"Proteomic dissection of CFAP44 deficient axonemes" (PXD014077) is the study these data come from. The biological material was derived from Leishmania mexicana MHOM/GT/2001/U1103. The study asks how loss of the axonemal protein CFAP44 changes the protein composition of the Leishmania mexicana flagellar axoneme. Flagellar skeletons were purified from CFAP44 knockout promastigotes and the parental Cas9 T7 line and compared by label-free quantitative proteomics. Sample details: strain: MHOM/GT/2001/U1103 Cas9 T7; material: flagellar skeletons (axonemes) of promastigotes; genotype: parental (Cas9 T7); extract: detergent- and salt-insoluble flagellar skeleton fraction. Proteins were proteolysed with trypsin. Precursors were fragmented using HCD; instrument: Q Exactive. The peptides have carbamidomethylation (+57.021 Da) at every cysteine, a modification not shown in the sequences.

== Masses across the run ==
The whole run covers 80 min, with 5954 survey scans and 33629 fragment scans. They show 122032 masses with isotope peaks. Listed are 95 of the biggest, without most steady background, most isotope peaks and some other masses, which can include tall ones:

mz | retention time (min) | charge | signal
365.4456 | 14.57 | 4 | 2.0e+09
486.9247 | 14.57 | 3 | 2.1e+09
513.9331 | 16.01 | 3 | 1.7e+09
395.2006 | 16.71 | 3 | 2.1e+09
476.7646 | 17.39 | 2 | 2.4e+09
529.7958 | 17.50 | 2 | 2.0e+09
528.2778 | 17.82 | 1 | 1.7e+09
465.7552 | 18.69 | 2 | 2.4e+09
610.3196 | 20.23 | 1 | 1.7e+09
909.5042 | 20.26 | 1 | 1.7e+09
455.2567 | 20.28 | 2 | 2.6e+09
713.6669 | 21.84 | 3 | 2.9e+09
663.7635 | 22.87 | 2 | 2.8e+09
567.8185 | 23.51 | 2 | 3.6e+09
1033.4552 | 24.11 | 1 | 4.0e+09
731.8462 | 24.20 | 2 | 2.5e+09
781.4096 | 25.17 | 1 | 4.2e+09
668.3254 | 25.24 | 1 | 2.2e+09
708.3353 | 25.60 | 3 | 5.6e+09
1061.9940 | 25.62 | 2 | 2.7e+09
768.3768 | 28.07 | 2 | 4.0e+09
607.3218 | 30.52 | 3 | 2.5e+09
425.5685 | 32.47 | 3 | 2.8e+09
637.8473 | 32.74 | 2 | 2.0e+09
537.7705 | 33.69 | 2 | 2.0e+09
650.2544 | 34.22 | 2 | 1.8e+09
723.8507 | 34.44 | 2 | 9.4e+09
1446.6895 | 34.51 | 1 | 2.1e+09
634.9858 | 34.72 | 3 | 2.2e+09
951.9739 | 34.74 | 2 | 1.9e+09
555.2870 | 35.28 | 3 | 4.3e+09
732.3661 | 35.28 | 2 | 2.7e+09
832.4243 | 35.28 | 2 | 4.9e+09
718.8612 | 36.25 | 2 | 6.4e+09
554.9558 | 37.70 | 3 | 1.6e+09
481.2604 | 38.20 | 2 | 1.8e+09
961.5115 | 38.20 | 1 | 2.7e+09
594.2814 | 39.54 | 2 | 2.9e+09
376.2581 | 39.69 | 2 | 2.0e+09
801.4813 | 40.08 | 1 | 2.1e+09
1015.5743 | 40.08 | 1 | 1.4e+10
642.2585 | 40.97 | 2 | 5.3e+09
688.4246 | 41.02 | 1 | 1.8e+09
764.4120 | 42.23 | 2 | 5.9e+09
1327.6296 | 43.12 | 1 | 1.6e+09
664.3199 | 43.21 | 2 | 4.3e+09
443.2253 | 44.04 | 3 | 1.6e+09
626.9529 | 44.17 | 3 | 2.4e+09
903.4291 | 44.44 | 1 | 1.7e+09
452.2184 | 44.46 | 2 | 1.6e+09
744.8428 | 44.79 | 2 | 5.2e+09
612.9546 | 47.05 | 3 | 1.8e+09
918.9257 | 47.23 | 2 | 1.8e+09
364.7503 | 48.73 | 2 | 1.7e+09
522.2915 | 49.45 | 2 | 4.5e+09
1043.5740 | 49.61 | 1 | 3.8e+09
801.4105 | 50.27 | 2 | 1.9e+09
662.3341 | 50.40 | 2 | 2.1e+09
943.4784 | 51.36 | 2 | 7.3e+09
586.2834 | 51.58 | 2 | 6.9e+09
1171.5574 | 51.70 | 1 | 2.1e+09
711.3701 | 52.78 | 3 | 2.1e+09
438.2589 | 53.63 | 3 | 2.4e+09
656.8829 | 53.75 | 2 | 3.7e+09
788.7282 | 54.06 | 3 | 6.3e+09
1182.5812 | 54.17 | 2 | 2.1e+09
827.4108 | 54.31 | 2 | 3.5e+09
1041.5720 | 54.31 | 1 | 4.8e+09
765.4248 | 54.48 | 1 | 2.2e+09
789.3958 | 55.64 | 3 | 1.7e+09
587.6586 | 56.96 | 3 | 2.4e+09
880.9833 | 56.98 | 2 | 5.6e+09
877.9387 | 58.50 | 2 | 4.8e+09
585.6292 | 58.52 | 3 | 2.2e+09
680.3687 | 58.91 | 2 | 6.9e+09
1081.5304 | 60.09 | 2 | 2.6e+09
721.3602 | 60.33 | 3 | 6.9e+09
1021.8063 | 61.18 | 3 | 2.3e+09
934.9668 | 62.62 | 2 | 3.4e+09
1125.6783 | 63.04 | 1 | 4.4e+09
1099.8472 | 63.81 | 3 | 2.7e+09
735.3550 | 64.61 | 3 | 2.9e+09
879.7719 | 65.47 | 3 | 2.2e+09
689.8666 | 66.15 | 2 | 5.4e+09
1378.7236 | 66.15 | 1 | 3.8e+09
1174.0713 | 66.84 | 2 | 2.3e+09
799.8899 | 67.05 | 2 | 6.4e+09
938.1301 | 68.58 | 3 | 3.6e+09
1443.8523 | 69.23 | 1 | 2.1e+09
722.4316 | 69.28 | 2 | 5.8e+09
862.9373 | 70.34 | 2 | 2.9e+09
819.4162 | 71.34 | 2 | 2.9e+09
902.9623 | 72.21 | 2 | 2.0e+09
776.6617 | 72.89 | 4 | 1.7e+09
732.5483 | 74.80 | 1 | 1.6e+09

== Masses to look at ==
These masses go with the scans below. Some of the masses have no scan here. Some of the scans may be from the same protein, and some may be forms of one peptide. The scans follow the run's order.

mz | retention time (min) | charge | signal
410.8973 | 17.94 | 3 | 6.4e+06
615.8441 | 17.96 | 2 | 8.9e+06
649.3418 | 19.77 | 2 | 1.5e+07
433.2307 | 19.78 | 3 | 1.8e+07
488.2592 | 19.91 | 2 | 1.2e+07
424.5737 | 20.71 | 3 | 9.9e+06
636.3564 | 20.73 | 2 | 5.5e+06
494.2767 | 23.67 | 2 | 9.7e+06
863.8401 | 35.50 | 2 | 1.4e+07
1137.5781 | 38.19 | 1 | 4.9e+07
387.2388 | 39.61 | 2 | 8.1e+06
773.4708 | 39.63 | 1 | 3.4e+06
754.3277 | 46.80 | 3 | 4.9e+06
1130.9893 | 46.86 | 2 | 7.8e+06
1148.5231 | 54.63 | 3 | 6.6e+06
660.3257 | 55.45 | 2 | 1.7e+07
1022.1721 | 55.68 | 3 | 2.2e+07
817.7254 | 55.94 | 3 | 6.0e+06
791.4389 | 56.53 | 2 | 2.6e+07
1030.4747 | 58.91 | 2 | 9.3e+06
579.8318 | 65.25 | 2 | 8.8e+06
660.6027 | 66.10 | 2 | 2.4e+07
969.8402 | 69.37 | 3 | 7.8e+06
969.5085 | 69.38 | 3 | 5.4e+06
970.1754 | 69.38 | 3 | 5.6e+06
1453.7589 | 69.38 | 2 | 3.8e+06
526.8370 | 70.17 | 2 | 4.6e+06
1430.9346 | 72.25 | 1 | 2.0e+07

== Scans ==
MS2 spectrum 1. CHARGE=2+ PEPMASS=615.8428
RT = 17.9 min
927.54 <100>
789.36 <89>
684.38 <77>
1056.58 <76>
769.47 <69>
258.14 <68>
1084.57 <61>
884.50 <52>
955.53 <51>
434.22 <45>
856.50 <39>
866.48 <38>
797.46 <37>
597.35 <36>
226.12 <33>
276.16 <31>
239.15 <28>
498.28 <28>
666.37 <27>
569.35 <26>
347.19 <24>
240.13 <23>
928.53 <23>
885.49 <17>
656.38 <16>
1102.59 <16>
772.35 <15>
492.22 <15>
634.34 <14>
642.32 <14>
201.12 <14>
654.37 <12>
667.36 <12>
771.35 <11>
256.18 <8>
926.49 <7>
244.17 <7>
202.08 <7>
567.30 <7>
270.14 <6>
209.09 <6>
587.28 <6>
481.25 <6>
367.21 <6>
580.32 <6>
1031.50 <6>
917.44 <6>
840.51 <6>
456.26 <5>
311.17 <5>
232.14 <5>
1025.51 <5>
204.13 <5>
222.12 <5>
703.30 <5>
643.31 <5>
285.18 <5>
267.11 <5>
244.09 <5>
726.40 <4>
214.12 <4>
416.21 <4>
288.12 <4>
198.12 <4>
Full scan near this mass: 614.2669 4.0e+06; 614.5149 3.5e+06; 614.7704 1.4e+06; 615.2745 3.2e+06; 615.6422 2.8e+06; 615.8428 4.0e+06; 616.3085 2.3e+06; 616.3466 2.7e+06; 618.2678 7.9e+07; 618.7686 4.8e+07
Call: VRQNVSISAEK
Match confidence: secure, 99%
Protein: Calpain (LMXM_21_0120, E9AUX8)
Peaks accounted for: {"201.12": "internal SI", "214.12": "internal NV", "239.15": "b(2)-NH3", "256.18": "b(2)", "258.14": "y(2)-H2O", "276.16": "y(2)", "288.12": "internal SAE", "347.19": "y(3)", "367.21": "y(7) 2+", "416.21": "y(4)-H2O", "434.22": "y(4)", "481.25": "b(4)-NH3", "498.28": "b(4)", "569.35": "a(5)", "580.32": "b(5)-NH3", "597.35": "b(5)", "634.34": "y(6)", "666.37": "b(6)-H2O", "667.36": "b(6)-NH3", "684.38": "b(6)", "769.47": "a(7)", "797.46": "b(7)", "856.50": "a(8)", "866.48": "b(8)-H2O", "884.50": "b(8)", "927.54": "a(9)", "955.53": "b(9)", "1056.58": "a(10)", "1084.57": "b(10)"}

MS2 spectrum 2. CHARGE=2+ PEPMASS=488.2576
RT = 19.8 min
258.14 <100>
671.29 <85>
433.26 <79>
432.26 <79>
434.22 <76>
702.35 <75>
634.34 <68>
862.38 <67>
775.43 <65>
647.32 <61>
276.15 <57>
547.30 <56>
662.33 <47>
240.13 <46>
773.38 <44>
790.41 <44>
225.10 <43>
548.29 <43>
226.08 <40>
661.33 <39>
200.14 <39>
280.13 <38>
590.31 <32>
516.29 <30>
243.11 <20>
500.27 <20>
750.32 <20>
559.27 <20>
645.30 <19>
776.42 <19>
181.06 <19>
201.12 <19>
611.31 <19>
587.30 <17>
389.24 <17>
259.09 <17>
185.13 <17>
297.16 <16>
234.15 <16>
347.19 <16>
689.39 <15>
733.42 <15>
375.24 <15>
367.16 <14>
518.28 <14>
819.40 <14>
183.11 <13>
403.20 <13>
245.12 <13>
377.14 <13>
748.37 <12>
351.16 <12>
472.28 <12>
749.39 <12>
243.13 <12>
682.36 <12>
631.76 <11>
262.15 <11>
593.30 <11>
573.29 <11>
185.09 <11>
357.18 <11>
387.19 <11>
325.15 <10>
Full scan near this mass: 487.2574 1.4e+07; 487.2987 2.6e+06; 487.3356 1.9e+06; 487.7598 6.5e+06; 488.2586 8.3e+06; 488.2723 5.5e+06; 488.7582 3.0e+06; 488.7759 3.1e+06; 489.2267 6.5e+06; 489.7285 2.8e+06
Compared with scan 1, this peptide measures about 255.17 Da lighter. Recurring here: scan 1's y(2), y(3), y(4) and y(6). Shifted by that mass: that scan's b(4) to 243.11 (b(2) here).
Call: QNVSISAEK
Match confidence: secure, 98%
Protein: Calpain (LMXM_21_0120, E9AUX8)
Peaks accounted for: {"225.10": "b(2)-H2O", "226.08": "b(2)-NH3", "243.11": "b(2)", "258.14": "y(2)-H2O", "276.15": "y(2)", "325.15": "b(3)-NH3", "347.19": "y(3)", "434.22": "y(4)", "547.30": "y(5)", "611.31": "b(6)-H2O", "634.34": "y(6)", "682.36": "b(7)-H2O", "733.42": "y(7)"}
Another precursor seems to contribute: SLKEEIEK, 2+, precursor 488.27. Ions: b(2) 201.12, y(3) 389.24, y(4) 518.28, b(5) 587.30, y(5) 647.32

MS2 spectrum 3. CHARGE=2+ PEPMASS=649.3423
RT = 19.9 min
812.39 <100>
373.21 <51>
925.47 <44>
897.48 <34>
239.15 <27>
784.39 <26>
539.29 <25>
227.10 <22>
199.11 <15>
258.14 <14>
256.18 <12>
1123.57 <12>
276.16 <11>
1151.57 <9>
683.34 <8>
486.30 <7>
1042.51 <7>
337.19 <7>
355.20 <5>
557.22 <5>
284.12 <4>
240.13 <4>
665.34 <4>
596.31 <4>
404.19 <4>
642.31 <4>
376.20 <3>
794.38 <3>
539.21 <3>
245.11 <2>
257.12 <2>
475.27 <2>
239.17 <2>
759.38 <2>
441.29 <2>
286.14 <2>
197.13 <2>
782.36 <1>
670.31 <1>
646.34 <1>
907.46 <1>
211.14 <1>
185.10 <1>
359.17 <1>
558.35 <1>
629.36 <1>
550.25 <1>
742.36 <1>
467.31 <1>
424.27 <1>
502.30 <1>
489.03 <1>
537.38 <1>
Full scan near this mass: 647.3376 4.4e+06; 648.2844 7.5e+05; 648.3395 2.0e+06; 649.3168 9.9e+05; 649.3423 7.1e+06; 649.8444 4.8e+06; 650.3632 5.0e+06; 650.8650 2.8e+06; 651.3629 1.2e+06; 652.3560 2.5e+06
Call: VRPADGSELPEK
Match confidence: secure, 99%
Protein: Calpain (LMXM_21_0120, E9AUX8)
Peaks accounted for: {"199.11": "internal PE-CO", "211.14": "internal LP", "227.10": "internal PE", "239.15": "b(2)-NH3", "256.18": "b(2)", "258.14": "y(2)-H2O", "276.16": "y(2)", "284.12": "internal PAD", "355.20": "y(3)-H2O", "373.21": "y(3)", "424.27": "b(4)", "486.30": "y(4)", "539.29": "b(5)", "557.22": "internal PADGSE", "596.31": "b(6)", "665.34": "b(7)-H2O", "683.34": "b(7)", "742.36": "y(7)-NH3", "759.38": "y(7)", "784.39": "a(8)", "794.38": "b(8)-H2O", "812.39": "b(8)", "897.48": "a(9)", "907.46": "b(9)-H2O", "925.47": "b(9)", "1042.51": "y(10)", "1123.57": "a(11)", "1151.57": "b(11)"}

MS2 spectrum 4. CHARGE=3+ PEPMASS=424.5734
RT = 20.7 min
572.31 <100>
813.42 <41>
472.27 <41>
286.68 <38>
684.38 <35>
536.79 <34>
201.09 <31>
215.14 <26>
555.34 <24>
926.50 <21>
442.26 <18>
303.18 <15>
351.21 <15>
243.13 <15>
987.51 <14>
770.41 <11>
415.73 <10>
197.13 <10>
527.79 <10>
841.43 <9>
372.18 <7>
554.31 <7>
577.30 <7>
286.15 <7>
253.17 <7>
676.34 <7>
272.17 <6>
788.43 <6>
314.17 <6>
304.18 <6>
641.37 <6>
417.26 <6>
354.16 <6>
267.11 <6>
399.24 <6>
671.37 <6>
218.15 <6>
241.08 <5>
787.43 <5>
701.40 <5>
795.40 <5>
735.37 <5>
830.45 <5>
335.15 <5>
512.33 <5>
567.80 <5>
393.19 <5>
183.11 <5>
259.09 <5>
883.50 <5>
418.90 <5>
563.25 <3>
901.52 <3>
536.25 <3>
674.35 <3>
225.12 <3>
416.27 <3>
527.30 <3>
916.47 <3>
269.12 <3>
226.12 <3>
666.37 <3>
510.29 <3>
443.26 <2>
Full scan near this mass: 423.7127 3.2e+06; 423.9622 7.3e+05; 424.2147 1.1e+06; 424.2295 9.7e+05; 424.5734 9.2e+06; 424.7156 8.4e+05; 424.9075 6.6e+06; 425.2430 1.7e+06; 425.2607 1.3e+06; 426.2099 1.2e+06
Call: KAELEELRQR
Match confidence: secure, 99%
Protein: Calpain (LMXM_21_0120, E9AUX8)
Peaks accounted for: {"183.11": "b(2)-NH3", "201.09": "internal AE", "215.14": "internal EL-CO", "225.12": "internal EL-H2O", "241.08": "internal EE-H2O", "243.13": "internal EL", "259.09": "internal EE", "286.15": "y(2)-NH3", "286.68": "y(4) 2+", "303.18": "y(2)", "314.17": "internal AEL", "351.21": "y(5) 2+", "354.16": "internal ELE-H2O", "372.18": "internal ELE", "415.73": "y(6) 2+", "418.90": "parent-NH3 3+", "472.27": "y(7) 2+", "527.79": "y(8)-H2O 2+", "536.79": "y(8) 2+", "555.34": "y(4)-NH3", "572.31": "y(9) 2+", "684.38": "y(5)-NH3", "701.40": "y(5)", "830.45": "y(6)", "926.50": "y(7)-NH3"}

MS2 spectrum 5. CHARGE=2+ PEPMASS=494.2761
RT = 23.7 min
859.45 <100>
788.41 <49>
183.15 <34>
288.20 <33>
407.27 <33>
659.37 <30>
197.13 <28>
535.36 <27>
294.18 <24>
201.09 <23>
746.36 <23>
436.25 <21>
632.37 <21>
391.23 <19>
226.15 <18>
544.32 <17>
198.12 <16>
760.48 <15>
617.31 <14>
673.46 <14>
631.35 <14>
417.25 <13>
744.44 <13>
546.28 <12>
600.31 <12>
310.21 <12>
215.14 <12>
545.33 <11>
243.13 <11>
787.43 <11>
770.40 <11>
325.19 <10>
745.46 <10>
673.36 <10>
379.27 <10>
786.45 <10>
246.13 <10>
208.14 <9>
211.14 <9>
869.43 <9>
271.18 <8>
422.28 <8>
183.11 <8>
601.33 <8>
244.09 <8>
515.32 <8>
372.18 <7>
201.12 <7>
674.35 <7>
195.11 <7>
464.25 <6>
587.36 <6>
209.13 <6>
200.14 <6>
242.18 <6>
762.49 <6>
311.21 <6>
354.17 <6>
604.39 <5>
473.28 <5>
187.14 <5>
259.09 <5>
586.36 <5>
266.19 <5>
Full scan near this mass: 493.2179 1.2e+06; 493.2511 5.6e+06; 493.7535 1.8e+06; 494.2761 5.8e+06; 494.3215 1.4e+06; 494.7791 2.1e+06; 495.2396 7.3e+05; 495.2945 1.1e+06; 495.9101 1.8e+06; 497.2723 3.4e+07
Call: KAELEELR
Match confidence: secure, 98%
Protein: Calpain (LMXM_21_0120, E9AUX8)
Peaks accounted for: {"183.11": "b(2)-NH3", "200.14": "b(2)", "271.18": "y(2)-NH3", "288.20": "y(2)", "354.17": "internal ELE-H2O", "372.18": "internal ELE", "417.25": "y(3)", "546.28": "y(4)", "659.37": "y(5)", "770.40": "y(6)-H2O", "788.41": "y(6)", "859.45": "y(7)"}

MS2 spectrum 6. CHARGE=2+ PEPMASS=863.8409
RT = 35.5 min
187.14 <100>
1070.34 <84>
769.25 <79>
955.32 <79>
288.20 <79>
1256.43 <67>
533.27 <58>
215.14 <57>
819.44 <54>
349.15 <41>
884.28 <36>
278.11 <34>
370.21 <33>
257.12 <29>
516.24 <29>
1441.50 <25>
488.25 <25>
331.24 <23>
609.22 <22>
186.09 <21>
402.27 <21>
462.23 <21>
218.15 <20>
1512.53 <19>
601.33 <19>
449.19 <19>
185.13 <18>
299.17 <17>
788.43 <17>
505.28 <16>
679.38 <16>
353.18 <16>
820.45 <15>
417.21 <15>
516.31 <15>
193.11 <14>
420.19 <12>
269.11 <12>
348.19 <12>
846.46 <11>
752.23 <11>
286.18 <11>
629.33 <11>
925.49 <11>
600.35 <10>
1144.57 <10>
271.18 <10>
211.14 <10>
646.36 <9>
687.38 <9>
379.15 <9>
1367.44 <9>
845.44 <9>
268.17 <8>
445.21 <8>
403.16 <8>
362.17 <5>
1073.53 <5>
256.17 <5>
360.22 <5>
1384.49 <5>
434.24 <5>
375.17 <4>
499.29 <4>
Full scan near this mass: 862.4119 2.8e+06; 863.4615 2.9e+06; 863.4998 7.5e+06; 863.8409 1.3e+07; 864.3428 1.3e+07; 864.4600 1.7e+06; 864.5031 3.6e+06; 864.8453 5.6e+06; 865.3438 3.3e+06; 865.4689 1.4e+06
Call: TLAGQWDADCCGGCR
Match confidence: secure, 99%
Protein: Calpain (LMXM_21_0120, E9AUX8)
Peaks accounted for: {"185.13": "internal LA", "186.09": "internal GQ", "187.14": "a(2)", "215.14": "b(2)", "257.12": "internal AGQ", "268.17": "b(3)-H2O", "286.18": "b(3)", "370.21": "internal LAGQ", "449.19": "y(4)", "609.22": "y(5)", "752.23": "y(6)-NH3", "769.25": "y(6)", "884.28": "y(7)", "955.32": "y(8)", "1070.34": "y(9)", "1256.43": "y(10)", "1367.44": "y(11)-NH3", "1384.49": "y(11)", "1441.50": "y(12)", "1512.53": "y(13)"}

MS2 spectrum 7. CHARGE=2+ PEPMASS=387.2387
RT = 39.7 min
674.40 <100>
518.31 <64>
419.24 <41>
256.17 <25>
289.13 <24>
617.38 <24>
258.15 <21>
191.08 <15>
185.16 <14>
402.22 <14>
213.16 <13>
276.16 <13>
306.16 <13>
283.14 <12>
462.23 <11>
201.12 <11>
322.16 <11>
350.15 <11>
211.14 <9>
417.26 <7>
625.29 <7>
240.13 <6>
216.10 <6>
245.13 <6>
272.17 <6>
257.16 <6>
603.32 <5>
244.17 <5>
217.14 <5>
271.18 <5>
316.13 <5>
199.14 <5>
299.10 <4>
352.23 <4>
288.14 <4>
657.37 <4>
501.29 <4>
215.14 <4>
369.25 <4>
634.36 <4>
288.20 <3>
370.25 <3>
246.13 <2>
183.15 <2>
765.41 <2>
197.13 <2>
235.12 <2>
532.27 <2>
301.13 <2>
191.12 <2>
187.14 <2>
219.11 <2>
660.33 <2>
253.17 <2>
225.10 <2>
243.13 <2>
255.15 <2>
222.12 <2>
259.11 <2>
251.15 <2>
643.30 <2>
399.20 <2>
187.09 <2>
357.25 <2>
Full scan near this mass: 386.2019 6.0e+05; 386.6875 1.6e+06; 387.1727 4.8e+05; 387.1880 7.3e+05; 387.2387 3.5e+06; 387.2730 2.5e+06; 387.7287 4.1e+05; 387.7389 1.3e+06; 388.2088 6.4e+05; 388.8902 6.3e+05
Call: VGVVLMR
Match confidence: secure, 99%
Protein: Calpain (LMXM_21_0120, E9AUX8)
Peaks accounted for: {"185.16": "internal VL-CO", "199.14": "internal VV", "213.16": "internal VL", "217.14": "internal LM-CO", "245.13": "internal LM", "251.15": "y(4)-NH3 2+", "256.17": "b(3)", "289.13": "y(2)-NH3", "306.16": "y(2)", "369.25": "internal GVVL", "402.22": "y(3)-NH3", "419.24": "y(3)", "501.29": "y(4)-NH3", "518.31": "y(4)", "617.38": "y(5)", "657.37": "y(6)-NH3", "674.40": "y(6)"}

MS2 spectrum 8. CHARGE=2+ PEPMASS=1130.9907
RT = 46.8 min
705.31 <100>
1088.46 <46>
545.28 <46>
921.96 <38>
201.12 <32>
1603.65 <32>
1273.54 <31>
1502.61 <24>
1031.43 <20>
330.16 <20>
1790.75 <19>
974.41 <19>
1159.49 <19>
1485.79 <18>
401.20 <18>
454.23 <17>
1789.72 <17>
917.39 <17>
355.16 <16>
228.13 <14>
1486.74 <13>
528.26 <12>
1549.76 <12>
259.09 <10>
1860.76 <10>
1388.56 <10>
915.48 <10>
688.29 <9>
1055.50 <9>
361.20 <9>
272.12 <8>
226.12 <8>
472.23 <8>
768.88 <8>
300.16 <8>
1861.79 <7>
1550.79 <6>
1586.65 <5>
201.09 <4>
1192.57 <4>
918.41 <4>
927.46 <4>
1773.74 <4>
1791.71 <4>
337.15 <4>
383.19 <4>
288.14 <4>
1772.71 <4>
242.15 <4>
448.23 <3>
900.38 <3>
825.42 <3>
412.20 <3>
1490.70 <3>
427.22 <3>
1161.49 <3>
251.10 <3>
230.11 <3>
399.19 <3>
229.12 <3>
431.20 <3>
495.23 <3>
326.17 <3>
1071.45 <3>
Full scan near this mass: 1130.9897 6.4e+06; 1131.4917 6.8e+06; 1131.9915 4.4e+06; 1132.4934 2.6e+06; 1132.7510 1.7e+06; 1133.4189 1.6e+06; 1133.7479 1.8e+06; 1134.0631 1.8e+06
Call: TVEAAWTNDNAGGGPDCPSWR
Match confidence: secure, 99%
Protein: Calpain (LMXM_21_0120, E9AUX8)
Peaks accounted for: {"201.09": "internal EA", "201.12": "b(2)", "229.12": "internal VE", "272.12": "internal EAA", "288.14": "internal WT", "300.16": "internal VEA", "330.16": "b(3)", "361.20": "y(2)", "383.19": "b(4)-H2O", "401.20": "b(4)", "431.20": "y(3)-NH3", "448.23": "y(3)", "454.23": "b(5)-H2O", "472.23": "b(5)", "528.26": "y(4)-NH3", "545.28": "y(4)", "688.29": "y(5)-NH3", "705.31": "y(5)", "900.38": "y(7)-NH3", "917.39": "y(7)", "974.41": "y(8)", "1031.43": "y(9)", "1071.45": "y(10)-NH3", "1088.46": "y(10)", "1159.49": "y(11)", "1273.54": "y(12)", "1388.56": "y(13)", "1502.61": "y(14)", "1586.65": "y(15)-NH3", "1603.65": "y(15)", "1772.71": "y(16)-NH3", "1789.72": "y(16)", "1860.76": "y(17)"}

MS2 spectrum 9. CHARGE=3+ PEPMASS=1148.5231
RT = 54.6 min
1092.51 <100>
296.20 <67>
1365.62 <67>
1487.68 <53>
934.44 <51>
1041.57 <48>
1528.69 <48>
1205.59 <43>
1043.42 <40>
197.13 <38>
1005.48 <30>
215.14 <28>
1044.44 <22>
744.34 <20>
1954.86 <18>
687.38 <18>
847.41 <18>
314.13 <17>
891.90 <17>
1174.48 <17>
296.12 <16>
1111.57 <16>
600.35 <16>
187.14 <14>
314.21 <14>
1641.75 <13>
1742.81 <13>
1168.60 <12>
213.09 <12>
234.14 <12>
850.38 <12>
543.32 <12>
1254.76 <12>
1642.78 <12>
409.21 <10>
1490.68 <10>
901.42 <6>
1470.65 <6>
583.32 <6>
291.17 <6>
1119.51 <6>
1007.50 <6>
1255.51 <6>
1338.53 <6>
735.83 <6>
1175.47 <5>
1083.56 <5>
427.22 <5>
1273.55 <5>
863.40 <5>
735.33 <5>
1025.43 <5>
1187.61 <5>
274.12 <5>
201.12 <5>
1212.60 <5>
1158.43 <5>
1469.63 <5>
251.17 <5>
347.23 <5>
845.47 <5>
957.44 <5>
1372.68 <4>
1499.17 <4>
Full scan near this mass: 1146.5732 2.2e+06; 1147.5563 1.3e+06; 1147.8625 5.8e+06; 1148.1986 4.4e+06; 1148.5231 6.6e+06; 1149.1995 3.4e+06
Call: ITVMPFREHTCDPDTLYCISASCSGPATVR at M+2
Match confidence: secure, 99%
Protein: Calpain (LMXM_21_0120, E9AUX8)
Peaks accounted for: {"187.14": "a(2)", "197.13": "b(2)-H2O", "201.12": "internal TV", "213.09": "internal DP", "215.14": "b(2)", "274.12": "internal CI", "296.12": "internal PDT-H2O", "296.20": "b(3)-H2O", "314.13": "internal PDT", "314.21": "b(3)", "427.22": "internal PDTL", "543.32": "y(5)", "583.32": "y(6)-NH3", "600.35": "y(6)", "687.38": "y(7)", "735.33": "b(12)-H2O 2+", "735.83": "b(12)-NH3 2+", "744.34": "b(12) 2+", "845.47": "b(7)", "847.41": "y(8)", "850.38": "b(14) 2+", "863.40": "y(16)-NH3 2+", "891.90": "b(15)-H2O 2+", "934.44": "y(9)", "957.44": "b(16) 2+", "1005.48": "y(10)", "1092.51": "y(11)", "1111.57": "b(9)", "1205.59": "y(12)", "1365.62": "y(13)", "1470.65": "b(12)-NH3", "1487.68": "b(12)", "1499.17": "y(26) 2+", "1528.69": "y(14)", "1641.75": "y(15)", "1742.81": "y(16)"}

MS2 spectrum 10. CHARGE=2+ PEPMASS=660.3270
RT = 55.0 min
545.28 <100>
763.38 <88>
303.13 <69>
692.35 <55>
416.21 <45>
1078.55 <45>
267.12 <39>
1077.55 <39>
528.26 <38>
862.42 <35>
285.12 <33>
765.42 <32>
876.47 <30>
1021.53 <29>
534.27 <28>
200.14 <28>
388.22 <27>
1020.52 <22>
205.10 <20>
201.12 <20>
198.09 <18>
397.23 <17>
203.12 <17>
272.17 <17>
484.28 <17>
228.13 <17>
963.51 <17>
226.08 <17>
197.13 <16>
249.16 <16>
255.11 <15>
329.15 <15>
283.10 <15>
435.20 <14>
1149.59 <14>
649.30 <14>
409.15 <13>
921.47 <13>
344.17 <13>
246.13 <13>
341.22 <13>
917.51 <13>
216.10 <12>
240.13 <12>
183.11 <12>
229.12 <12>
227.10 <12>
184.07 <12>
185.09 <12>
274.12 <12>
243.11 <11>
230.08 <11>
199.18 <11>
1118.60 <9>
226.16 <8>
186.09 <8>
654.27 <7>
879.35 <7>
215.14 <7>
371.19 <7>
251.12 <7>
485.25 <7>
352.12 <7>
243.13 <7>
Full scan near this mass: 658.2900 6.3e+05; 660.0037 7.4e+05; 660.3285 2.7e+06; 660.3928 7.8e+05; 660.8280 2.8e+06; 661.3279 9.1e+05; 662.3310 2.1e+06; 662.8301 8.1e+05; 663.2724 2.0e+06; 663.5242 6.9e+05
Call: GNAGGSLAFPSWR
Match confidence: secure, 99%
Protein: Calpain (LMXM_21_0120, E9AUX8)
Peaks accounted for: {"186.09": "internal AGG", "226.08": "b(3)-NH3", "243.11": "b(3)", "283.10": "b(4)-NH3", "344.17": "y(2)-NH3", "528.26": "y(4)-NH3", "545.28": "y(4)", "692.35": "y(5)", "763.38": "y(6)", "876.47": "y(7)", "963.51": "y(8)", "1077.55": "y(10)", "1078.55": "y(10) 13C"}

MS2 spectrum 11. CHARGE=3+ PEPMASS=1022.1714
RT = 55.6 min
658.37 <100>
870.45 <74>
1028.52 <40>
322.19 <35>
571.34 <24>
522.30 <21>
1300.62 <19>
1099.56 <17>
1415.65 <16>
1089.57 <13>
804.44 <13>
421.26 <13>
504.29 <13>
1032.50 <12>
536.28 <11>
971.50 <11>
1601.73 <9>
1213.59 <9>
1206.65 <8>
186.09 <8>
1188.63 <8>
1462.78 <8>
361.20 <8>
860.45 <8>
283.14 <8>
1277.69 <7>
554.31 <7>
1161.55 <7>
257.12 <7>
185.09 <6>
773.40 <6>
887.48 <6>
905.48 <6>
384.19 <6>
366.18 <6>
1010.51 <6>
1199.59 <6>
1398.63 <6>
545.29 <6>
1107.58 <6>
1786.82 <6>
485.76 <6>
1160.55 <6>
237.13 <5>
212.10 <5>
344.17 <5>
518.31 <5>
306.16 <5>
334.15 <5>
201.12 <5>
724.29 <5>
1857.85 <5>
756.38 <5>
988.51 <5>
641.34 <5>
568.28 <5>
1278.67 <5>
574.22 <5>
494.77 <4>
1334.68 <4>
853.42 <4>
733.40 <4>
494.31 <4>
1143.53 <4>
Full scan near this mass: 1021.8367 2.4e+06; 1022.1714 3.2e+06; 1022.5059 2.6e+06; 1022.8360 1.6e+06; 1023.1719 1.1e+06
Call: IAHVTPNATTTVAGQWDSNAGTPDSPLWR at M+1
Match confidence: secure, 99%
Protein: Calpain (LMXM_21_0120, E9AUX8)
Peaks accounted for: {"185.09": "internal SP", "186.09": "internal NA", "201.12": "internal VT", "212.10": "internal PN", "237.13": "internal HV", "257.12": "internal AGQ", "283.14": "internal PNA", "322.19": "b(3)", "344.17": "y(2)-NH3", "361.20": "y(2)", "384.19": "internal TPNA", "421.26": "b(4)", "494.31": "a(5)", "494.77": "b(10)-H2O 2+", "504.29": "b(5)-H2O", "522.30": "b(5)", "545.29": "b(11)-H2O 2+", "554.31": "y(4)-NH3", "571.34": "y(4)", "641.34": "y(5)-NH3", "658.37": "y(5)", "733.40": "b(7)", "773.40": "y(6)", "804.44": "b(8)", "853.42": "y(7)-NH3", "870.45": "y(7)", "887.48": "b(9)-H2O", "905.48": "b(9)", "971.50": "y(8)", "988.51": "b(10)-H2O", "1010.51": "y(9)-H2O", "1028.52": "y(9)", "1089.57": "b(11)-H2O", "1099.56": "y(10)", "1107.58": "b(11)", "1188.63": "b(12)-H2O", "1206.65": "b(12)", "1213.59": "y(11)", "1277.69": "b(13)", "1300.62": "y(12)", "1398.63": "y(13)-NH3", "1415.65": "y(13)", "1462.78": "b(15)", "1601.73": "y(14)", "1786.82": "y(16)", "1857.85": "y(17)"}

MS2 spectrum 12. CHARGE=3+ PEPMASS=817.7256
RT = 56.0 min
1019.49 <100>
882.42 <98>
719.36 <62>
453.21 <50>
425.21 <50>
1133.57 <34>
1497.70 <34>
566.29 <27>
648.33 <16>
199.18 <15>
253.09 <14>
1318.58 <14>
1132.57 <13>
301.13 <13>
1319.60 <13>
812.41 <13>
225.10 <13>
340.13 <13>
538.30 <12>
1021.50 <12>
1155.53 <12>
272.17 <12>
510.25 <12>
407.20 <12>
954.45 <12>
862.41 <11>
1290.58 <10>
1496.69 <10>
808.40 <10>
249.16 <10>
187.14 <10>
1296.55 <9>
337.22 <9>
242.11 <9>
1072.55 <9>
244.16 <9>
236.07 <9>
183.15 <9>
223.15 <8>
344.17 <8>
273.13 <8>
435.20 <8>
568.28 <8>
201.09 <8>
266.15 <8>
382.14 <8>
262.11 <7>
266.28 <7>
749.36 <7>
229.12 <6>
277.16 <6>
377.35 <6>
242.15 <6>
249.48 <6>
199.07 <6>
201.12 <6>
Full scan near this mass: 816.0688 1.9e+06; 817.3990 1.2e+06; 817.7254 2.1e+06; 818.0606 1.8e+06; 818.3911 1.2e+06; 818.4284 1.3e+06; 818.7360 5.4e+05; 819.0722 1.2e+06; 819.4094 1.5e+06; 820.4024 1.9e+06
Call: LSDHISTAESGGYIHYATWWR at M+1
Match confidence: secure, 99%
Protein: Calpain (LMXM_21_0120, E9AUX8)
Peaks accounted for: {"201.09": "internal AE", "201.12": "b(2)", "225.10": "internal DH-CO", "249.16": "internal YI-CO", "253.09": "internal DH", "273.13": "internal HY-CO", "277.16": "internal YI", "301.13": "internal HY", "340.13": "internal SDH", "344.17": "y(2)-NH3", "425.21": "a(4)", "435.20": "b(4)-H2O", "453.21": "b(4)", "510.25": "y(7) 2+", "538.30": "a(5)", "566.29": "b(5)", "648.33": "y(4)", "719.36": "y(5)", "882.42": "y(6)", "954.45": "b(9)", "1019.49": "y(7)", "1132.57": "y(8)", "1133.57": "y(8) 13C", "1155.53": "b(12)", "1318.58": "b(13)", "1496.69": "y(12)", "1497.70": "y(12) 13C"}

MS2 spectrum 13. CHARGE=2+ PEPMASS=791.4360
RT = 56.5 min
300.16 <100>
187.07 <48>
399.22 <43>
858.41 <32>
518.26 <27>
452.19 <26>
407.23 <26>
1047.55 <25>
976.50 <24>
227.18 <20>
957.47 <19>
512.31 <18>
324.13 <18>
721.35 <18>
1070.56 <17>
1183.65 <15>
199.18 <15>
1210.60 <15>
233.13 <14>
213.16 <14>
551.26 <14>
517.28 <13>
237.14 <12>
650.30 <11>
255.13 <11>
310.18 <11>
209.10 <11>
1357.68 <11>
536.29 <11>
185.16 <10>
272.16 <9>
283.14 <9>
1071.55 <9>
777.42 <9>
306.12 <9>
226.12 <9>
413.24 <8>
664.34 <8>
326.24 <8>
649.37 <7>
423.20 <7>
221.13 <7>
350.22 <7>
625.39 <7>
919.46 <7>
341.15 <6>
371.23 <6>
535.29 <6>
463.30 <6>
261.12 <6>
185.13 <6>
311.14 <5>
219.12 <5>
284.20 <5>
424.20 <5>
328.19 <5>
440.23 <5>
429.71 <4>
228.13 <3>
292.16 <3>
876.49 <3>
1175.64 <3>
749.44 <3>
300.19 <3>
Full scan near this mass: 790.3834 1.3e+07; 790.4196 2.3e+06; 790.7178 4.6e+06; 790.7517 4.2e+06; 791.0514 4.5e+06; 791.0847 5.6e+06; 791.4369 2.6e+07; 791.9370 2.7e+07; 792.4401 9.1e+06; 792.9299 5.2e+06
Call: DALVLLVHADQPYK
Match confidence: secure, 99%
Protein: Calpain (LMXM_21_0120, E9AUX8)
Peaks accounted for: {"185.13": "internal AL", "185.16": "internal LV-CO", "187.07": "b(2)", "199.18": "internal LL-CO", "209.10": "internal HA", "213.16": "internal LV", "226.12": "internal QP", "227.18": "internal LL", "233.13": "internal PY-CO", "237.14": "internal VH", "261.12": "internal PY", "272.16": "a(3)", "284.20": "internal ALV", "292.16": "y(2)-H2O", "300.16": "b(3)", "310.18": "y(2)", "324.13": "internal HAD", "326.24": "internal LVL", "350.22": "internal LVH", "371.23": "a(4)", "399.22": "b(4)", "407.23": "y(3)", "423.20": "internal VHAD", "429.71": "y(7) 2+", "452.19": "internal HADQ", "463.30": "internal LLVH", "512.31": "b(5)", "517.28": "y(4)-H2O", "518.26": "y(4)-NH3", "535.29": "y(4)", "625.39": "b(6)", "721.35": "y(6)", "858.41": "y(7)", "1070.56": "y(9)", "1175.64": "b(11)", "1183.65": "y(10)"}

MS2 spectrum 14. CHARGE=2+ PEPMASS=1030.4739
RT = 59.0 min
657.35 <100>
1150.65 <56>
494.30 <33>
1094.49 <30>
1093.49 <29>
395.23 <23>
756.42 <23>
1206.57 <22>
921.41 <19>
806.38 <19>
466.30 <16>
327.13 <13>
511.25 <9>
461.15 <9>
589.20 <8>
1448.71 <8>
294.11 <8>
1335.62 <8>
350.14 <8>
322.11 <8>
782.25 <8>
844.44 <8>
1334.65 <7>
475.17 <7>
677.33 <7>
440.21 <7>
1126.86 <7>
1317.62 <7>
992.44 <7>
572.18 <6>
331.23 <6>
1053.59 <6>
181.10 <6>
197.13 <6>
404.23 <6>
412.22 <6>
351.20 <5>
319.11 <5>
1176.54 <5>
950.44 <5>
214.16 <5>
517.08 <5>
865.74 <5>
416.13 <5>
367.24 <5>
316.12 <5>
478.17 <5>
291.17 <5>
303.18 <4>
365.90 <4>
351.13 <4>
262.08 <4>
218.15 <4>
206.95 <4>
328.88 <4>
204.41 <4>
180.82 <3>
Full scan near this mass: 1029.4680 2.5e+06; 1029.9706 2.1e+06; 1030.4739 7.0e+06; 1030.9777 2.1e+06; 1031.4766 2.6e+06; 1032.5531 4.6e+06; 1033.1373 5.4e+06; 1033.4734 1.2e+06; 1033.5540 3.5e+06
Call: DAYCTLQLTADELCTQR at M+2
Match confidence: probable, 95%
Other possibilities: DAYCTLQ(+0.98)LTADELCTQR at M+1 (outside chance, 5%)
Either deamidation, or the instrument picked a heavier isotope.
Protein: Calpain (LMXM_21_0120, E9AUX8)
Peaks accounted for, assuming the first: {"303.18": "y(2)", "350.14": "b(3)", "404.23": "y(3)", "677.33": "y(5)", "806.38": "y(6)", "921.41": "y(7)", "992.44": "y(8)", "1093.49": "y(9)", "1094.49": "y(9) 13C", "1206.57": "y(10)", "1317.62": "y(11)-NH3", "1334.65": "y(11)"}

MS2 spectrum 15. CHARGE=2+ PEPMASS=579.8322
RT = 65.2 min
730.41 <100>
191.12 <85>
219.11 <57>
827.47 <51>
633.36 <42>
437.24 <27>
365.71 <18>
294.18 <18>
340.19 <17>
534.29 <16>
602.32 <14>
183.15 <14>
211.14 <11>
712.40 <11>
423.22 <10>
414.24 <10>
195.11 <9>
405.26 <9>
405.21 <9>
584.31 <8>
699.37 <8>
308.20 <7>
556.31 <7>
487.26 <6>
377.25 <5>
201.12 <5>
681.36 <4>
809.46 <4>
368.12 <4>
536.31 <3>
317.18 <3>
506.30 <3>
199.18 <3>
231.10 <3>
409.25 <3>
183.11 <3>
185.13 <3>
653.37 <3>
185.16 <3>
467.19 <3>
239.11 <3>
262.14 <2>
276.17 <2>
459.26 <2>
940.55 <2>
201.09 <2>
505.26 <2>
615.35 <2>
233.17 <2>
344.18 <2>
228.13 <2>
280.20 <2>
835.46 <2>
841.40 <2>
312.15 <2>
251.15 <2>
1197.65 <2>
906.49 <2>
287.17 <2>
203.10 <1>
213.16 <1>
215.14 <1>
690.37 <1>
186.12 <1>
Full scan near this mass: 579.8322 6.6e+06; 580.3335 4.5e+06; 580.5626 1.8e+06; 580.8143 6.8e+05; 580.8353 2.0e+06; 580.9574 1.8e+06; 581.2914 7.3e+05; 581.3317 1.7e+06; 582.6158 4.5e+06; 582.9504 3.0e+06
Call: AFLPPPIEFK
Match confidence: secure, 99%
Protein: Calpain (LMXM_21_0120, E9AUX8)
Peaks accounted for: {"183.15": "internal LP-CO", "191.12": "a(2)", "195.11": "internal PP", "211.14": "internal LP", "219.11": "b(2)", "276.17": "y(2)-H2O", "294.18": "y(2)", "308.20": "internal LPP", "317.18": "y(5) 2+", "340.19": "internal PIE", "365.71": "y(6) 2+", "405.21": "y(3)-H2O", "414.24": "y(7) 2+", "423.22": "y(3)", "437.24": "internal PPIE", "487.26": "internal PIEF", "534.29": "internal PPPIE", "536.31": "y(4)", "584.31": "internal PPIEF", "615.35": "y(5)-H2O", "633.36": "y(5)", "681.36": "internal PPPIEF", "712.40": "y(6)-H2O", "730.41": "y(6)", "809.46": "y(7)-H2O", "827.47": "y(7)", "940.55": "y(8)"}

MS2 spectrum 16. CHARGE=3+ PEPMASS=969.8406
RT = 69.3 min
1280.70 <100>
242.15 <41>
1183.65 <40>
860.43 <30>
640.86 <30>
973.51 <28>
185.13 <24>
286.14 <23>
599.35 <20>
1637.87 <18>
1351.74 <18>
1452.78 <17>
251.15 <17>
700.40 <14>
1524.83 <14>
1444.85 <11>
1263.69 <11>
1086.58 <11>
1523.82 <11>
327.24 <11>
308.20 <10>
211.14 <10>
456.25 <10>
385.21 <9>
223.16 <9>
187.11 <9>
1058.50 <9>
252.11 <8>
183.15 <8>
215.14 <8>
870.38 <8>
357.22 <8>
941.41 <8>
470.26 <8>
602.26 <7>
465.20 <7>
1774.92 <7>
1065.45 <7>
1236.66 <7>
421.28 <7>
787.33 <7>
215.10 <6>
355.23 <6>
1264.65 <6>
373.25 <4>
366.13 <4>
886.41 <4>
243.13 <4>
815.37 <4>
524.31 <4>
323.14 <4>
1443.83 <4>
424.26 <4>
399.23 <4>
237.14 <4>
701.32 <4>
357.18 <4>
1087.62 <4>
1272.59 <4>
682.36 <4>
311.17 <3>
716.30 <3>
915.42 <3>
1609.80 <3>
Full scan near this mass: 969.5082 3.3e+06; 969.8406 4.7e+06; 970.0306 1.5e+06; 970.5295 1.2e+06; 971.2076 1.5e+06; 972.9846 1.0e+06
Call: AIGLDVVSYDVHNATAPPLLCTPEVVR at M+1
Match confidence: secure, 99%
Protein: Calpain (LMXM_21_0120, E9AUX8)
Peaks accounted for: {"183.15": "internal PL-CO", "185.13": "b(2)", "187.11": "internal VS", "211.14": "internal PL", "215.10": "internal DV", "237.14": "internal VH", "242.15": "b(3)", "252.11": "internal HN", "286.14": "internal GLD", "308.20": "internal PPL", "323.14": "internal HNA", "327.24": "a(4)", "355.23": "b(4)", "366.13": "internal SYD", "373.25": "y(3)", "385.21": "internal GLDV", "399.23": "internal IGLD", "421.28": "internal PPLL", "465.20": "internal VSYD", "470.26": "b(5)", "599.35": "y(5)", "640.86": "y(11) 2+", "682.36": "internal PPLLCT", "700.40": "y(6)", "860.43": "y(7)", "973.51": "y(8)", "1183.65": "y(10)", "1263.69": "y(11)-NH3", "1280.70": "y(11)", "1351.74": "y(12)", "1452.78": "y(13)", "1523.82": "y(14)", "1524.83": "y(14) 13C", "1637.87": "y(15)", "1774.92": "y(16)"}

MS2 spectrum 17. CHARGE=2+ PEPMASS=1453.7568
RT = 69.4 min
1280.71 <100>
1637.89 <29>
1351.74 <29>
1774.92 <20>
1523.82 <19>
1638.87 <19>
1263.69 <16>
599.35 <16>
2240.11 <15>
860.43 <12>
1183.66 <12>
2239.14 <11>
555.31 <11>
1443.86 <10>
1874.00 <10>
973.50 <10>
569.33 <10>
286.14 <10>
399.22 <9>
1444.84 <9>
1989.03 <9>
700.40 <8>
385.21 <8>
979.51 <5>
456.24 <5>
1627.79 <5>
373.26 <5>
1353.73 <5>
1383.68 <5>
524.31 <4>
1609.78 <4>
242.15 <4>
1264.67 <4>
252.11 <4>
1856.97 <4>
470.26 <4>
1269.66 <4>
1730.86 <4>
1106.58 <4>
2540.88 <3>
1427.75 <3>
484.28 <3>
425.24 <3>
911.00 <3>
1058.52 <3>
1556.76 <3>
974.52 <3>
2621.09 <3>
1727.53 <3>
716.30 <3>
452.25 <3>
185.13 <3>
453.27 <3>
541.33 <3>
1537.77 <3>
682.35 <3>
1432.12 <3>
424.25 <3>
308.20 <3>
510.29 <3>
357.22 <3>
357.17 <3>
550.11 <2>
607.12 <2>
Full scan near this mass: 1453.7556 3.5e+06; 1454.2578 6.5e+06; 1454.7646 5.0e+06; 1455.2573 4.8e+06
Call: AIGLDVVSYDVHNATAPPLLCTPEVVR
Match confidence: secure, 99%
Protein: Calpain (LMXM_21_0120, E9AUX8)
Peaks accounted for: {"185.13": "b(2)", "242.15": "b(3)", "252.11": "internal HN", "286.14": "internal GLD", "308.20": "internal PPL", "373.26": "y(3)", "385.21": "internal GLDV", "399.22": "internal IGLD", "425.24": "internal PEVV", "452.25": "b(5)-H2O", "470.26": "b(5)", "541.33": "a(6)", "569.33": "b(6)", "599.35": "y(5)", "700.40": "y(6)", "860.43": "y(7)", "973.50": "y(8)", "1183.66": "y(10)", "1263.69": "y(11)-NH3", "1269.66": "b(12)", "1280.71": "y(11)", "1351.74": "y(12)", "1383.68": "b(13)", "1523.82": "y(14)", "1537.77": "b(15)-H2O", "1609.78": "b(16)-NH3", "1637.89": "y(15)", "1774.92": "y(16)", "1856.97": "y(17)-NH3", "1874.00": "y(17)", "1989.03": "y(18)", "2239.14": "y(20)"}

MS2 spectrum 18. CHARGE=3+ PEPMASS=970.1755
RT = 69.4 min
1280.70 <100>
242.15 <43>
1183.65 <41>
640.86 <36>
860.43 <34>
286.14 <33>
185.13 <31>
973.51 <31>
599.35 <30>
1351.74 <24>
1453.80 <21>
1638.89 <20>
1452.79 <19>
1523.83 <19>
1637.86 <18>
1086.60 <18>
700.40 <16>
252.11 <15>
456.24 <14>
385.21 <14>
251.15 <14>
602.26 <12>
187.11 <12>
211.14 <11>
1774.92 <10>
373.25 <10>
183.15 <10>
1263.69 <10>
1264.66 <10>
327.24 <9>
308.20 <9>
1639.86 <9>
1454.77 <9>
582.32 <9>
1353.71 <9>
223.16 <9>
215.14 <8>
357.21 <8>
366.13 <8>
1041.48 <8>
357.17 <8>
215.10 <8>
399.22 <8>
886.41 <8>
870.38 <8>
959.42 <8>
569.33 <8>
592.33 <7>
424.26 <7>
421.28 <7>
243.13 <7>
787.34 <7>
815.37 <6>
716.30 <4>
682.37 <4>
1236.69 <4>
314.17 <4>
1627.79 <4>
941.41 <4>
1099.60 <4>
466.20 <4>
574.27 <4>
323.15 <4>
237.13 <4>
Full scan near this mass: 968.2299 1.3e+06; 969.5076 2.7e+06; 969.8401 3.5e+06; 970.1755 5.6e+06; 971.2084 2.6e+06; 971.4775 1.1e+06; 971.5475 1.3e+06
Call: AIGLDVVSYDVHNATAPPLLCTPEVVR at M+2
Match confidence: secure, 98%
Protein: Calpain (LMXM_21_0120, E9AUX8)
Peaks accounted for: {"183.15": "internal PL-CO", "185.13": "b(2)", "187.11": "internal VS", "211.14": "internal PL", "215.10": "internal DV", "237.13": "internal VH", "242.15": "b(3)", "252.11": "internal HN", "286.14": "internal GLD", "308.20": "internal PPL", "314.17": "internal DVV", "323.15": "internal HNA", "366.13": "internal SYD", "373.25": "y(3)", "385.21": "internal GLDV", "399.22": "internal IGLD", "421.28": "internal PPLL", "466.20": "internal DVHN", "569.33": "b(6)", "582.32": "y(5)-NH3", "592.33": "y(10) 2+", "599.35": "y(5)", "640.86": "y(11) 2+", "700.40": "y(6)", "860.43": "y(7)", "973.51": "y(8)", "1086.60": "y(9)", "1183.65": "y(10)", "1263.69": "y(11)-NH3", "1280.70": "y(11)", "1351.74": "y(12)", "1452.79": "y(13)", "1453.80": "y(13) 13C", "1523.83": "y(14)", "1637.86": "y(15)", "1774.92": "y(16)"}

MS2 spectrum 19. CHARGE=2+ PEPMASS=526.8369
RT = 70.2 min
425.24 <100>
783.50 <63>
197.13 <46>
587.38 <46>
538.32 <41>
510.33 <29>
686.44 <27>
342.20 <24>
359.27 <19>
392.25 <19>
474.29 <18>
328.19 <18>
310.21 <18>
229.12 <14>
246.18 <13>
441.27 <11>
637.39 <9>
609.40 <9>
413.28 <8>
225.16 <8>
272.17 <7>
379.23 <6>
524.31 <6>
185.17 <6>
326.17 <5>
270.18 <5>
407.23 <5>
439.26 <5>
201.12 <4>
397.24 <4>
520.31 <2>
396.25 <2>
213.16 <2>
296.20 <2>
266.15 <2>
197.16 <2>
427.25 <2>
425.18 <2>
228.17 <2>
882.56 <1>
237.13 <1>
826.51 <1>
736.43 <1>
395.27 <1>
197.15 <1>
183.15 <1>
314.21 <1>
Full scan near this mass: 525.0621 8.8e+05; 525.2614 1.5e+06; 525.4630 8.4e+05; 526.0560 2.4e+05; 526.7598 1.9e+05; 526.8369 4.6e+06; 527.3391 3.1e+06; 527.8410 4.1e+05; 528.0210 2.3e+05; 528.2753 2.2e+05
Call: GLVPVLDLVK
Match confidence: probable, 90%
Protein: Calpain (LMXM_21_0120, E9AUX8)
Peaks accounted for: {"228.17": "y(2)-H2O", "246.18": "y(2)", "270.18": "b(3)", "296.20": "internal VPV", "310.21": "internal LVP", "328.19": "internal VLD", "342.20": "internal LDL", "359.27": "y(3)", "392.25": "y(7) 2+", "425.24": "internal PVLD", "441.27": "internal VLDL", "474.29": "y(4)", "538.32": "internal PVLDL", "587.38": "y(5)", "637.39": "internal PVLDLV", "686.44": "y(6)", "783.50": "y(7)", "882.56": "y(8)"}

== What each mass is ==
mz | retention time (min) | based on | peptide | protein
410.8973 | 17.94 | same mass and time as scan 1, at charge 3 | VRQNVSISAEK | Calpain (E9AUX8)
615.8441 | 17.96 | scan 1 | VRQNVSISAEK | Calpain (E9AUX8)
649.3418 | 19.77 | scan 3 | VRPADGSELPEK | Calpain (E9AUX8)
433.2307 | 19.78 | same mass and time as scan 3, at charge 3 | VRPADGSELPEK | Calpain (E9AUX8)
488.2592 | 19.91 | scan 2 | QNVSISAEK | Calpain (E9AUX8)
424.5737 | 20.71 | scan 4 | KAELEELRQR | Calpain (E9AUX8)
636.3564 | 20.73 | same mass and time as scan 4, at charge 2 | KAELEELRQR | Calpain (E9AUX8)
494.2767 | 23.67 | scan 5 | KAELEELR | Calpain (E9AUX8)
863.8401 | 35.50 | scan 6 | TLAGQWDADCCGGCR | Calpain (E9AUX8)
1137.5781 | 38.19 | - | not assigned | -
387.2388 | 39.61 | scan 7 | VGVVLMR | Calpain (E9AUX8)
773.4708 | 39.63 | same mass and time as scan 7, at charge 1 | VGVVLMR | Calpain (E9AUX8)
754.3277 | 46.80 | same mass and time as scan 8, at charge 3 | TVEAAWTNDNAGGGPDCPSWR | Calpain (E9AUX8)
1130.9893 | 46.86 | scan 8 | TVEAAWTNDNAGGGPDCPSWR | Calpain (E9AUX8)
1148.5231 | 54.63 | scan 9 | ITVMPFREHTCDPDTLYCISASCSGPATVR at M+2 | Calpain (E9AUX8)
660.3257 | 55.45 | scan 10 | GNAGGSLAFPSWR | Calpain (E9AUX8)
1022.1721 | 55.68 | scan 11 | IAHVTPNATTTVAGQWDSNAGTPDSPLWR at M+1 | Calpain (E9AUX8)
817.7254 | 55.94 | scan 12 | LSDHISTAESGGYIHYATWWR at M+1 | Calpain (E9AUX8)
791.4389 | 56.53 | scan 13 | DALVLLVHADQPYK | Calpain (E9AUX8)
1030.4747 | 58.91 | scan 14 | DAYCTLQLTADELCTQR at M+2 | Calpain (E9AUX8)
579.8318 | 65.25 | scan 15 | AFLPPPIEFK | Calpain (E9AUX8)
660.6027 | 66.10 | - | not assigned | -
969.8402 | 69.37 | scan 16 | AIGLDVVSYDVHNATAPPLLCTPEVVR at M+1 | Calpain (E9AUX8)
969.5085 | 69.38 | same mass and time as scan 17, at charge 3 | AIGLDVVSYDVHNATAPPLLCTPEVVR | Calpain (E9AUX8)
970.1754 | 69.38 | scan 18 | AIGLDVVSYDVHNATAPPLLCTPEVVR at M+2 | Calpain (E9AUX8)
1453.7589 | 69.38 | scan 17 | AIGLDVVSYDVHNATAPPLLCTPEVVR | Calpain (E9AUX8)
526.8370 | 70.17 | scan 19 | GLVPVLDLVK | Calpain (E9AUX8)
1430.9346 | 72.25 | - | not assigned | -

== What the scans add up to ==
- Scans 1, 2, 3, 4, 5, 6, 7, 8, 9, 10, 11, 12, 13, 14, 15, 16, 17, 18 and 19: 17 peptides of Calpain (LMXM_21_0120, E9AUX8). These scans cover residues 75-84, 203-223, 344-364, 409-435, 499-513, 573-582, 895-906, 1136-1211, 1328-1351, 1384-1390, 1435-1448 and 1536-1545 of its 1626 residues.